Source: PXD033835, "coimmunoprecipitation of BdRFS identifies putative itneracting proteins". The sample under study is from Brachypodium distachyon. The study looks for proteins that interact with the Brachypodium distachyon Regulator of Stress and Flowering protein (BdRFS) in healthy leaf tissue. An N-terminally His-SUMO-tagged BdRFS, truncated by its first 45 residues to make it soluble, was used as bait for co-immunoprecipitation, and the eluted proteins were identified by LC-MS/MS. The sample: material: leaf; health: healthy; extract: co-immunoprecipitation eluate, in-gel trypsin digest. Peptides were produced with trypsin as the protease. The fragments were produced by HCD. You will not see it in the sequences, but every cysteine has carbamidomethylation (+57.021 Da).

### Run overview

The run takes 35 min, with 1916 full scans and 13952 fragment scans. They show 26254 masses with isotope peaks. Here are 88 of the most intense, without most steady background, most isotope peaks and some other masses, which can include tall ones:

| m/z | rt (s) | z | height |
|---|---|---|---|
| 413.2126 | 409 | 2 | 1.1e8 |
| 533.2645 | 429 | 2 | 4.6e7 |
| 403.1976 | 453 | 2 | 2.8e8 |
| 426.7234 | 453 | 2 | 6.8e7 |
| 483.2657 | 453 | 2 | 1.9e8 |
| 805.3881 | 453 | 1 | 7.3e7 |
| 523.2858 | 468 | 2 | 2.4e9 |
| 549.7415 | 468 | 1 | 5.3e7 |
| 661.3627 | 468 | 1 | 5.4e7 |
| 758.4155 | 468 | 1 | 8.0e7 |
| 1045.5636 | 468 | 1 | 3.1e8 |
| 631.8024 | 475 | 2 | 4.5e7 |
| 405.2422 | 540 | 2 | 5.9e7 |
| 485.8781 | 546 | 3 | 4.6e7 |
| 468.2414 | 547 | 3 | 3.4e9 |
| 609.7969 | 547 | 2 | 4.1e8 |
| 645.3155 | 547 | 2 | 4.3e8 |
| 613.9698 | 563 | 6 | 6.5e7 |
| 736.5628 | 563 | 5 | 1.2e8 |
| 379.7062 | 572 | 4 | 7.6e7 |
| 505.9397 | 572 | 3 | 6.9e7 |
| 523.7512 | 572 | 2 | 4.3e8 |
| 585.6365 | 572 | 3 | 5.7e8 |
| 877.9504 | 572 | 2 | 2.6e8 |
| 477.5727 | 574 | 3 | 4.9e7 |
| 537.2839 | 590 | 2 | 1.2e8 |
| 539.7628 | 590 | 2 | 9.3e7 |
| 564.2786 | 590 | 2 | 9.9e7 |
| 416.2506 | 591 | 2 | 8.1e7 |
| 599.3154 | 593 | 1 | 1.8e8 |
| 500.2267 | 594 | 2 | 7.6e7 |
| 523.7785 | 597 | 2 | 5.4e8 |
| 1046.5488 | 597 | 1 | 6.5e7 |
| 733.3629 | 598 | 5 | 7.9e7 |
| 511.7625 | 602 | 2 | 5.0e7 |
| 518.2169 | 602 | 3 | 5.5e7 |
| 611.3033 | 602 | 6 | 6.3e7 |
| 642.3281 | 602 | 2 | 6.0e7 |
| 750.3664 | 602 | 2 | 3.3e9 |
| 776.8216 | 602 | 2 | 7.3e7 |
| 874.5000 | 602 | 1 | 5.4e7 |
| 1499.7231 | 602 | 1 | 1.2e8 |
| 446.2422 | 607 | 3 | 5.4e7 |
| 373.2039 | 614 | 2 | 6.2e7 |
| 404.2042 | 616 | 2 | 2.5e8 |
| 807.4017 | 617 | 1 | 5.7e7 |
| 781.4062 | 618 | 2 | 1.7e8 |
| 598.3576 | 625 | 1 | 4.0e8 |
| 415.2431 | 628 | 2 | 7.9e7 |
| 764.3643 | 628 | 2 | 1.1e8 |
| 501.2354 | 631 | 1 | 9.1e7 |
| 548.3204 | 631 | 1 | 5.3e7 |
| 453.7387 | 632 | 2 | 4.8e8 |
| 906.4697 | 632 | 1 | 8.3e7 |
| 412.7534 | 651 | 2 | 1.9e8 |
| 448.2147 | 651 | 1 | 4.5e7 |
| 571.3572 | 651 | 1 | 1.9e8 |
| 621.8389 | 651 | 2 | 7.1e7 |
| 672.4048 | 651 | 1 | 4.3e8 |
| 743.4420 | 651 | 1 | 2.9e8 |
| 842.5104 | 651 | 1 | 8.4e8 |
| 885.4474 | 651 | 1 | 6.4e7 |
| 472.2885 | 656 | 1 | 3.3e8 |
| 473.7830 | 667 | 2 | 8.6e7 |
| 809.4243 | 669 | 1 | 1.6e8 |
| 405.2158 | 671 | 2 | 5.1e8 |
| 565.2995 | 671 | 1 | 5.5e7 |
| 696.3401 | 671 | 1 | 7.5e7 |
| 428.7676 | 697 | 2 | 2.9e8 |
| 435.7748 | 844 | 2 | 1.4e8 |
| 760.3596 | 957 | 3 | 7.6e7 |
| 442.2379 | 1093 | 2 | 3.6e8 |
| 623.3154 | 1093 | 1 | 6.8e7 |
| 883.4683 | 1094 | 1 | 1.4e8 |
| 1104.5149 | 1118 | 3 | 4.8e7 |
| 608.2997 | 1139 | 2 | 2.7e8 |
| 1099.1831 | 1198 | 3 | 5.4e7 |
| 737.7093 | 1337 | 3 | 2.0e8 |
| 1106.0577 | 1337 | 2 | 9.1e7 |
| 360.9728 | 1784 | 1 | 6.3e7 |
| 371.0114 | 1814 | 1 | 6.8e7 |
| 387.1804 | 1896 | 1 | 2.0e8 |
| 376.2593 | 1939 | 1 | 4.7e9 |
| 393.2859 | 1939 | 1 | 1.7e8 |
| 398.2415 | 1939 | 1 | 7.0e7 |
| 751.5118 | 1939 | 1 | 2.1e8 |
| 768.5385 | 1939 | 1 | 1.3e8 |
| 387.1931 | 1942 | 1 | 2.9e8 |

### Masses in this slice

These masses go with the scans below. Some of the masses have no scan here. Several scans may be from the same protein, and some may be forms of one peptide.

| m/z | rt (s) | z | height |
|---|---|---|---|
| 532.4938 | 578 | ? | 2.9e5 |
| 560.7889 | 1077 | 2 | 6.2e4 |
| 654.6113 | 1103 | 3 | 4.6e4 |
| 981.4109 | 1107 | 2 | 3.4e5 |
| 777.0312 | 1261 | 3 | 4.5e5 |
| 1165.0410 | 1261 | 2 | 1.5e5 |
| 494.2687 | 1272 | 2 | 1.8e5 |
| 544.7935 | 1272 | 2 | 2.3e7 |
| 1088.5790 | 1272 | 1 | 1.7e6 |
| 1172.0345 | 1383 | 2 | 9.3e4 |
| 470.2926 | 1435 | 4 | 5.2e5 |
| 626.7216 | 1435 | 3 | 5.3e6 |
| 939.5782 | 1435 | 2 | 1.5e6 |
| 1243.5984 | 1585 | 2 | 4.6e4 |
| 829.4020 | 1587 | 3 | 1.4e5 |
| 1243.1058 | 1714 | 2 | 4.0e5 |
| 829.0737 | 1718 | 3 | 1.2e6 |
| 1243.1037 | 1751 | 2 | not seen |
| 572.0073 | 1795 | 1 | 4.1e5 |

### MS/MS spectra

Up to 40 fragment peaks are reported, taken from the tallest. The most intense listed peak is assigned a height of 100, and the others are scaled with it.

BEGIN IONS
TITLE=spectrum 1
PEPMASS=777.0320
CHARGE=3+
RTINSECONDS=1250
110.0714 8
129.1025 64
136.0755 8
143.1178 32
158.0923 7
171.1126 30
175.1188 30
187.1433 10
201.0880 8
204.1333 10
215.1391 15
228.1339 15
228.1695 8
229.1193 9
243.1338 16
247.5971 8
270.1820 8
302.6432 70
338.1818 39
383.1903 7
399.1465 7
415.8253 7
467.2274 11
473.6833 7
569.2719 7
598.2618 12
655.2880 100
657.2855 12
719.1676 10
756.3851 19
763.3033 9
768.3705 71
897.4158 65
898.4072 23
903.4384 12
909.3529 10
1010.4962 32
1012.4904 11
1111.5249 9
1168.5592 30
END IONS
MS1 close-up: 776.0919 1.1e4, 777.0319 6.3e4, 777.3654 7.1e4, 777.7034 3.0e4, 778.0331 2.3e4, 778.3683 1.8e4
Matched peaks: 136.08 [immonium Y], 143.12 [a2], 158.09 [y1-NH3], 171.11 [b2], 175.12 [y1], 187.14 [TL-CO internal], 215.14 [TL internal], 228.17 [VK internal], 243.13 [LE internal], 270.18 [b3], 338.18 [y2], 467.23 [y3], 598.26 [y4], 655.29 [y5], 756.39 [b8], 768.37 [y6], 897.42 [y7], 903.44 [b9], 1010.50 [y8], 1111.52 [y9], 1168.56 [y10]
Possible sequences:
1. GLVKDGADM[Oxidation]EEGTLEIGMEYR (0.99)

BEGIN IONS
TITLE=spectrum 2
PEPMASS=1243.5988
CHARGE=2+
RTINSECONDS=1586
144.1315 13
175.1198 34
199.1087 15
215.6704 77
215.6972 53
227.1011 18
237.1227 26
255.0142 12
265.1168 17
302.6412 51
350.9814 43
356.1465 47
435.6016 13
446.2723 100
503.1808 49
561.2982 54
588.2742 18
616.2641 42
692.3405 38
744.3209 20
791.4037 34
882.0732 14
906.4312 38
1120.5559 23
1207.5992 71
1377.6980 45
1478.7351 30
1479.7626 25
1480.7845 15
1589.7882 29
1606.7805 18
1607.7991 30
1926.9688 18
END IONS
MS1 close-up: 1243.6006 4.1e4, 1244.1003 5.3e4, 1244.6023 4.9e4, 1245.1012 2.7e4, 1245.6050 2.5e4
Matched peaks: 175.12 [y1], 199.11 [PE-CO internal], 227.10 [PE internal], 237.12 [a2], 265.12 [b2], 356.15 [PEE internal], 446.27 [y4], 503.18 [PEEM[Oxidation] internal], 561.30 [y5], 616.26 [PEEM[Oxidation]I internal], 692.34 [y6], 744.32 [PEEM[Oxidation]IQ internal], 791.40 [y7], 906.43 [y8], 1120.56 [y10], 1207.60 [y11], 1377.70 [y13], 1478.74 [y14], 1589.79 [y15-NH3], 1606.78 [y15]
Possible sequences:
1. TYPEEM[Oxidation]IQTGISTIDVMN[Deamidated]SIAR (0.98)

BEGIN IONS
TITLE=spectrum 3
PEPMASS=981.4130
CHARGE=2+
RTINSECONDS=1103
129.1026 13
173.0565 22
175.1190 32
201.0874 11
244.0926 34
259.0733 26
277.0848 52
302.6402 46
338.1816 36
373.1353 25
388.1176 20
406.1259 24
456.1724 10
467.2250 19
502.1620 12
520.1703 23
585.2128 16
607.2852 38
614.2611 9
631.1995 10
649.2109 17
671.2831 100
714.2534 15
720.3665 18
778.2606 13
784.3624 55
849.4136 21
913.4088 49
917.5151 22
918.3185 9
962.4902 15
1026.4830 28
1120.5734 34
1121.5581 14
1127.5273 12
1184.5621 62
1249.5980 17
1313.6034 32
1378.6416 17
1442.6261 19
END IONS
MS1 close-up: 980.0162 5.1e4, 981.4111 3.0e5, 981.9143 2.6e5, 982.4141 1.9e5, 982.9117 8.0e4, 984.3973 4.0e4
Matched peaks: 173.06 [b2], 175.12 [y1], 201.09 [AE internal], 244.09 [b3], 259.07 [EM[Oxidation]-H2O internal], 277.08 [EM[Oxidation] internal], 338.18 [y2], 373.14 [b4], 388.12 [EM[Oxidation]E-H2O internal], 406.13 [EM[Oxidation]E internal], 456.17 [b5-CH4SO], 467.23 [y3], 502.16 [b5-H2O], 520.17 [b5], 585.21 [b6-CH4SO], 607.29 [y5-CH4SO], 614.26 [y4], 631.20 [b6-H2O], 649.21 [b6], 671.28 [y5], 714.25 [b7-CH4SO], 720.37 [y6-CH4SO], 778.26 [b7], 784.36 [y6], 849.41 [y7-CH4SO], 913.41 [y7], 918.32 [b9-H2O], 962.49 [y8-CH4SO], 1026.48 [y8], 1127.53 [y9], 1184.56 [y10], 1249.60 [y11-CH4SO], 1313.60 [y11], 1378.64 [y12-CH4SO]
Possible sequences:
1. DGAEM[Oxidation]EEGTLEIGM[Oxidation]EYR (0.99)

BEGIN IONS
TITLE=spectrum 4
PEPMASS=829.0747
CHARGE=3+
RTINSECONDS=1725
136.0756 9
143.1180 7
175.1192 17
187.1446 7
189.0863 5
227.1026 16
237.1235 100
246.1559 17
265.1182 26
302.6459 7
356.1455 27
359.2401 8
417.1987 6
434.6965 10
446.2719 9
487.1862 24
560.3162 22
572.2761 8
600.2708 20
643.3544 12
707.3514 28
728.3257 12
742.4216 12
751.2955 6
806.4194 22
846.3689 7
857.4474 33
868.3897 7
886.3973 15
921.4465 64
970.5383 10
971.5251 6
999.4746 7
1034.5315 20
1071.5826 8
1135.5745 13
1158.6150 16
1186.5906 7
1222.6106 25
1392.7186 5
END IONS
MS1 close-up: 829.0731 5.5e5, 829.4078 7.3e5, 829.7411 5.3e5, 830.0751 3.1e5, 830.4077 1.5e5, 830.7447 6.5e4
Compared with scan 2, this peptide measures about 0.98 Da lighter. Shared peaks include that scan's b2, y1 and y4. Shifted by that mass: that scan's y5 to 560.32.
Matched peaks: 136.08 [immonium Y], 175.12 [y1], 189.09 [ST internal], 227.10 [PE internal], 237.12 [a2], 246.16 [y2], 265.12 [b2], 356.15 [PEE internal], 359.24 [y3], 417.20 [STID internal], 446.27 [y4], 487.19 [PEEM internal], 560.32 [y5], 600.27 [PEEMI internal], 643.35 [y6-CH4SO], 707.35 [y6], 728.33 [PEEMIQ internal], 742.42 [y7-CH4SO], 751.30 [b6], 806.42 [y7], 846.37 [b7-H2O], 857.45 [y8-CH4SO], 921.45 [y8], 970.54 [y9-CH4SO], 1034.53 [y9], 1071.58 [y10-CH4SO], 1135.57 [y10], 1158.62 [y11-CH4SO], 1222.61 [y11], 1392.72 [y13]
Possible sequences:
1. TYPEEMIQTGISTIDVM[Oxidation]NSIAR (0.99)

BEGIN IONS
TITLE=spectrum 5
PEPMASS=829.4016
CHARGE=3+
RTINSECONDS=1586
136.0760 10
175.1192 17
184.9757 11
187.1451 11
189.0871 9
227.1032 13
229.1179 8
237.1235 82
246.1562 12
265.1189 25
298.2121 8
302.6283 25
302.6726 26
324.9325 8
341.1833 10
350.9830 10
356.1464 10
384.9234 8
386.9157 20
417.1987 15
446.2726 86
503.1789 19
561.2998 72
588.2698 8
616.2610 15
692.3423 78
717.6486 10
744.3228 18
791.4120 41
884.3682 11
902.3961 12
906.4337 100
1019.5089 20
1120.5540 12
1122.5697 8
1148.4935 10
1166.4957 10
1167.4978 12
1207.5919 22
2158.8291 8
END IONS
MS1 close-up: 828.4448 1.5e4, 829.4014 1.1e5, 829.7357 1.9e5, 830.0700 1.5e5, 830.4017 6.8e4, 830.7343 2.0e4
The same neutral mass as scan 2, in a different charge state and at about the same time. Recurring here: scan 2's y1, y4, y5, y6, y7, y8, y10 and y11.
Matched peaks: 136.08 [immonium Y], 175.12 [y1], 189.09 [ST internal], 227.10 [PE internal], 229.12 [ID internal], 237.12 [a2], 246.16 [y2], 265.12 [b2], 356.15 [PEE internal], 417.20 [STID internal], 446.27 [y4], 503.18 [PEEM[Oxidation] internal], 561.30 [y5], 616.26 [PEEM[Oxidation]I internal], 692.34 [y6], 744.32 [PEEM[Oxidation]IQ internal], 791.41 [y7], 906.43 [y8], 1019.51 [y9], 1120.55 [y10], 1148.49 [b10-H2O], 1166.50 [b10], 1167.50 [b10 iso1], 1207.59 [y11]
Possible sequences:
1. TYPEEM[Oxidation]IQTGISTIDVMN[Deamidated]SIAR (0.99)

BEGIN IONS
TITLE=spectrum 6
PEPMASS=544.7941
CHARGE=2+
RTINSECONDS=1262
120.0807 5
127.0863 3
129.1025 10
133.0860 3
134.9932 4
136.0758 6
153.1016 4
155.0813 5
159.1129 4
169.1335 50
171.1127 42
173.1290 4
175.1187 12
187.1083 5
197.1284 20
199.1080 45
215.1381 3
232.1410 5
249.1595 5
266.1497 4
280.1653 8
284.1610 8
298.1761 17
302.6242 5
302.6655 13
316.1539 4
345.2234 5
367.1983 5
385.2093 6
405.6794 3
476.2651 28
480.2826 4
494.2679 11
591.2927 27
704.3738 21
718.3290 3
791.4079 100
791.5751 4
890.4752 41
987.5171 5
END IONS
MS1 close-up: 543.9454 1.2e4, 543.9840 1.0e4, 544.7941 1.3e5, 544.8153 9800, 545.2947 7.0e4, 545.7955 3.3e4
Matched peaks: 159.11 [VS-CO internal], 169.13 [PV-CO internal], 171.11 [a2], 175.12 [y1], 187.11 [VS internal], 197.13 [PV internal], 199.11 [b2], 232.14 [y2], 266.15 [PVS-H2O internal], 280.17 [b3-H2O], 284.16 [PVS internal], 298.18 [b3], 345.22 [y3], 367.20 [b4-H2O], 385.21 [b4], 476.27 [y4], 480.28 [b5-H2O], 494.27 [y9++], 591.29 [y5], 704.37 [y6], 791.41 [y7], 890.48 [y8]
Possible sequences:
1. TPVSLDMLGR (0.99)

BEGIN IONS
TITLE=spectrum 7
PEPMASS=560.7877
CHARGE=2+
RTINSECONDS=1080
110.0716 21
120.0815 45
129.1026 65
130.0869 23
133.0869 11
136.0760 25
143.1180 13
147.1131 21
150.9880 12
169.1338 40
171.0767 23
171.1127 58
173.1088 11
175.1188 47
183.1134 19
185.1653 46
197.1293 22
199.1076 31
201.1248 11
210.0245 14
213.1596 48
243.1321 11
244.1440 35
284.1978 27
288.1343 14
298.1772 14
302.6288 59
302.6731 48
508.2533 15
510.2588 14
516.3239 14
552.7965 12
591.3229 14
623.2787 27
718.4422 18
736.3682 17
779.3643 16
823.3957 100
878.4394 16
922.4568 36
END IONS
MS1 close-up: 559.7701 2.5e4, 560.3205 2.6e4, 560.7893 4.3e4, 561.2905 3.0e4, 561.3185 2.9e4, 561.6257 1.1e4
Against scan 6, this peptide measures about 31.99 Da heavier. Shared peaks include scan 6's b2, b3 and y1. Moved by the same mass: that scan's y4 to 508.25, y5 to 623.28, y6 to 736.37, y7 to 823.40, y8 to 922.46.
Matched peaks: 171.11 [a2], 175.12 [y1], 199.11 [b2], 298.18 [b3], 508.25 [y4], 510.26 [y9++], 623.28 [y5], 736.37 [y6], 823.40 [y7], 922.46 [y8]
Possible sequences:
1. TPVSLDM[Dioxidation]LGR (0.85)

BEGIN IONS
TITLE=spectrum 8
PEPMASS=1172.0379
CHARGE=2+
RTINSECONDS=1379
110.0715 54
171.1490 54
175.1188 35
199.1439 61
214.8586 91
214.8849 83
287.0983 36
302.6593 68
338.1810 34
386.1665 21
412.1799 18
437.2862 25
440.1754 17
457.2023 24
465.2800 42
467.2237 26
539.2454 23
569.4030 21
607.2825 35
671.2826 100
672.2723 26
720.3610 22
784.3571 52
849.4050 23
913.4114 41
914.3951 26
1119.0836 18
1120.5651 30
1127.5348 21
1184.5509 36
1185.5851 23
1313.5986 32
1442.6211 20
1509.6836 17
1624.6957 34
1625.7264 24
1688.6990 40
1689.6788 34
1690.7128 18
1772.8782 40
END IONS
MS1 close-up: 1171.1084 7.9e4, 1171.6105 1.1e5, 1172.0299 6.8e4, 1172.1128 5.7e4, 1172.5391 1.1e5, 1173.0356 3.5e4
Matched peaks: 171.15 [a2], 175.12 [y1], 199.14 [b2], 287.10 [N[Deamidated]GN internal], 338.18 [y2], 386.17 [N[Deamidated]GNV internal], 467.22 [y3], 539.25 [b6-NH3], 607.28 [y5-CH4SO], 671.28 [y5], 720.36 [y6-CH4SO], 784.36 [y6], 849.41 [y7-CH4SO], 913.41 [y7], 1120.57 [y10-CH4SO], 1127.53 [y9], 1184.55 [y10], 1313.60 [y11], 1442.62 [y12], 1509.68 [y13-CH4SO], 1688.70 [y14]
Possible sequences:
1. VVAN[Deamidated]GNVDMEEGTLEIGM[Oxidation]EYR (0.80)
2. VVANGNVDMEEGTLEIGM[Oxidation]EYR picked at isotope +1 (0.05)
3. VVANGN[Deamidated]VDMEEGTLEIGM[Oxidation]EYR (0.05)
Either deamidation, or the instrument picked a heavier isotope.

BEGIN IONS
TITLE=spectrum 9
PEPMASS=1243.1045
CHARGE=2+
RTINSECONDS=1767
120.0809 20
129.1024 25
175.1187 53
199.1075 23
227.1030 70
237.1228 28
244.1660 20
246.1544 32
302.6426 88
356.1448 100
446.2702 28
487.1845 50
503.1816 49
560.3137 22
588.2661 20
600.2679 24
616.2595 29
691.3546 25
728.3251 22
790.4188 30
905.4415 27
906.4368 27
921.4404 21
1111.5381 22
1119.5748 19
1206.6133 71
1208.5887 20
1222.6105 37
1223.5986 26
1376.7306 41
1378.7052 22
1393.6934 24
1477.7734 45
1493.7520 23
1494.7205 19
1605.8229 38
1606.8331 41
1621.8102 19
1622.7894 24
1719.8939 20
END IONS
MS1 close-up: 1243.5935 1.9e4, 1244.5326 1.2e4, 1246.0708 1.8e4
Same neutral mass as scan 4, in a different charge state. A modification may sit on another residue here, which would move the fragments between the two sites. Recurring here: that scan's y1, y2, y4 and y5.
Matched peaks: 175.12 [y1], 237.12 [a2], 246.15 [y2], 356.14 [PEE internal], 446.27 [y4], 503.18 [PEEM[Oxidation] internal], 560.31 [y5], 616.26 [PEEM[Oxidation]I internal], 691.35 [y6], 790.42 [y7], 905.44 [y8], 906.44 [y8 iso1], 1119.57 [y10], 1206.61 [y11], 1376.73 [y13], 1477.77 [y14], 1605.82 [y15], 1606.83 [y15 iso1]
Possible sequences:
1. TYPEEM[Oxidation]IQTGISTIDVMNSIAR (0.99)

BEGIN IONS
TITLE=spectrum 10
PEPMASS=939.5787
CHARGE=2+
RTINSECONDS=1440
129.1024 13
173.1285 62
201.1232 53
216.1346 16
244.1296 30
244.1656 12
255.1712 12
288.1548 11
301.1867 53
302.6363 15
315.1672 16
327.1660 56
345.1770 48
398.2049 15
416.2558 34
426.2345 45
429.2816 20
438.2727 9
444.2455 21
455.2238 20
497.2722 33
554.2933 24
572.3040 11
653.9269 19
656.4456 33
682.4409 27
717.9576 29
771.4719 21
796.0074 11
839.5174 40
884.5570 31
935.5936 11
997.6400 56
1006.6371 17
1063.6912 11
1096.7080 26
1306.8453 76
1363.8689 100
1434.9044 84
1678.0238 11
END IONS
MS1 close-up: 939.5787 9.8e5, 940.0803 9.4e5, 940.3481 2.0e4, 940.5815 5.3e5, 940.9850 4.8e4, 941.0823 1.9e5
Matched peaks: 129.10 [y1-H2O], 173.13 [a2], 201.12 [b2], 216.13 [DK-CO internal], 244.13 [DK internal], 244.17 [y2], 288.15 [b3], 301.19 [y3], 315.17 [SGVA internal], 327.17 [b4-H2O], 345.18 [b4], 426.23 [b5-H2O], 429.28 [y4], 444.25 [b5], 497.27 [b6-H2O], 554.29 [b7-H2O], 572.30 [b7], 653.93 [y12++], 656.45 [y6], 682.44 [y13++], 717.96 [y14++], 771.47 [y7], 796.01 [y16++], 839.52 [y17++], 884.56 [y8], 997.64 [y9], 1096.71 [y10], 1306.85 [y12], 1363.87 [y13], 1434.90 [y14], 1678.02 [y17]
Possible sequences:
1. TVSGVAGPLVILDKVKGPK (0.99)

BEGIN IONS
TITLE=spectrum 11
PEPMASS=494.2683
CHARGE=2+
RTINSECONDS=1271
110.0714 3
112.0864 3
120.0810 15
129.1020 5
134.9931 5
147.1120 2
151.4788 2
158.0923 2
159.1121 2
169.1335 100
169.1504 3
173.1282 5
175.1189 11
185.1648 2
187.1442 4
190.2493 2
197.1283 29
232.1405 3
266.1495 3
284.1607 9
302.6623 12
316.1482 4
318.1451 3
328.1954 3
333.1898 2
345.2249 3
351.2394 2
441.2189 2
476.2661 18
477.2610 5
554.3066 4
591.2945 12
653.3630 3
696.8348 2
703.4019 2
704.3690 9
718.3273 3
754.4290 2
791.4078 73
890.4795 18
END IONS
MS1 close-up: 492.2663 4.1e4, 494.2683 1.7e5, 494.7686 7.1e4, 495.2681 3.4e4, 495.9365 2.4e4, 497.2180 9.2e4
Against scan 6, the neutral mass is about 101.05 Da lighter. The two peak together, so the shorter may have broken off the longer in the ion source. Recurring here: that scan's y1, y2, y3, y4, y5, y7 and y8. Shifted by that mass: that scan's b3 to 197.13 (b2 here), b4 to 284.16 (b3 here).
Matched peaks: 112.09 [immonium R-NH3], 158.09 [y1-NH3], 169.13 [a2], 175.12 [y1], 197.13 [b2], 232.14 [y2], 266.15 [b3-H2O], 284.16 [b3], 316.15 [SLD internal], 328.20 [y3-NH3], 345.22 [y3], 476.27 [y4], 591.29 [y5], 791.41 [y7], 890.48 [y8]
Possible sequences:
1. PVSLDMLGR (0.99)

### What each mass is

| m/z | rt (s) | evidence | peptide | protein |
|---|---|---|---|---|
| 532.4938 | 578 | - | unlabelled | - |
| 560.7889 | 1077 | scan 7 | TPVSLDM[Dioxidation]LGR | Vacuolar proton pump subunit B (I1GXV6) |
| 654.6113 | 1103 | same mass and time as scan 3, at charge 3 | DGAEM[Oxidation]EEGTLEIGM[Oxidation]EYR | a variant or close relative of Vacuolar proton pump subunit B (I1GXV6) |
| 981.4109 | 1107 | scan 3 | DGAEM[Oxidation]EEGTLEIGM[Oxidation]EYR | a variant or close relative of Vacuolar proton pump subunit B (I1GXV6) |
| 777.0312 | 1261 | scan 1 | GLVKDGADM[Oxidation]EEGTLEIGMEYR | Vacuolar proton pump subunit B (I1GXV6) |
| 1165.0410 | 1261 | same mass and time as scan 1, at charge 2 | GLVKDGADM[Oxidation]EEGTLEIGMEYR | Vacuolar proton pump subunit B (I1GXV6) |
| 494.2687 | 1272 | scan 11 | PVSLDMLGR | Vacuolar proton pump subunit B (I1GXV6) |
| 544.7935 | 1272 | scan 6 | TPVSLDMLGR | Vacuolar proton pump subunit B (I1GXV6) |
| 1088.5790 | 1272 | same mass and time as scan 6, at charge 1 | TPVSLDMLGR | Vacuolar proton pump subunit B (I1GXV6) |
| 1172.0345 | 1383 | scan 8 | VVAN[Deamidated]GNVDMEEGTLEIGM[Oxidation]EYR (uncertain) | a variant or close relative of Vacuolar proton pump subunit B (I1GXV6) |
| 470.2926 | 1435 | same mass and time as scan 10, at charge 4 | TVSGVAGPLVILDKVKGPK | Vacuolar proton pump subunit B (I1GXV6) |
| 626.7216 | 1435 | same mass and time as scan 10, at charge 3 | TVSGVAGPLVILDKVKGPK | Vacuolar proton pump subunit B (I1GXV6) |
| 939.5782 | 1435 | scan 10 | TVSGVAGPLVILDKVKGPK | Vacuolar proton pump subunit B (I1GXV6) |
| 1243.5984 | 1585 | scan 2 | TYPEEM[Oxidation]IQTGISTIDVMN[Deamidated]SIAR | Vacuolar proton pump subunit B (I1GXV6) |
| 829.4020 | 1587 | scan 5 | TYPEEM[Oxidation]IQTGISTIDVMN[Deamidated]SIAR | Vacuolar proton pump subunit B (I1GXV6) |
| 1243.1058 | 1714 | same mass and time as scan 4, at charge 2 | TYPEEMIQTGISTIDVM[Oxidation]NSIAR | Vacuolar proton pump subunit B (I1GXV6) |
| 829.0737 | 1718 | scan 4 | TYPEEMIQTGISTIDVM[Oxidation]NSIAR | Vacuolar proton pump subunit B (I1GXV6) |
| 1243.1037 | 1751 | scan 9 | TYPEEM[Oxidation]IQTGISTIDVMNSIAR | Vacuolar proton pump subunit B (I1GXV6) |
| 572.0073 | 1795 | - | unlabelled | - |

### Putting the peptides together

- Scans 1, 2, 3, 4, 5, 6, 7, 8, 9, 10 and 11: 7 peptides of Vacuolar proton pump subunit B (LOC100835507, I1GXV6) or of its close relatives.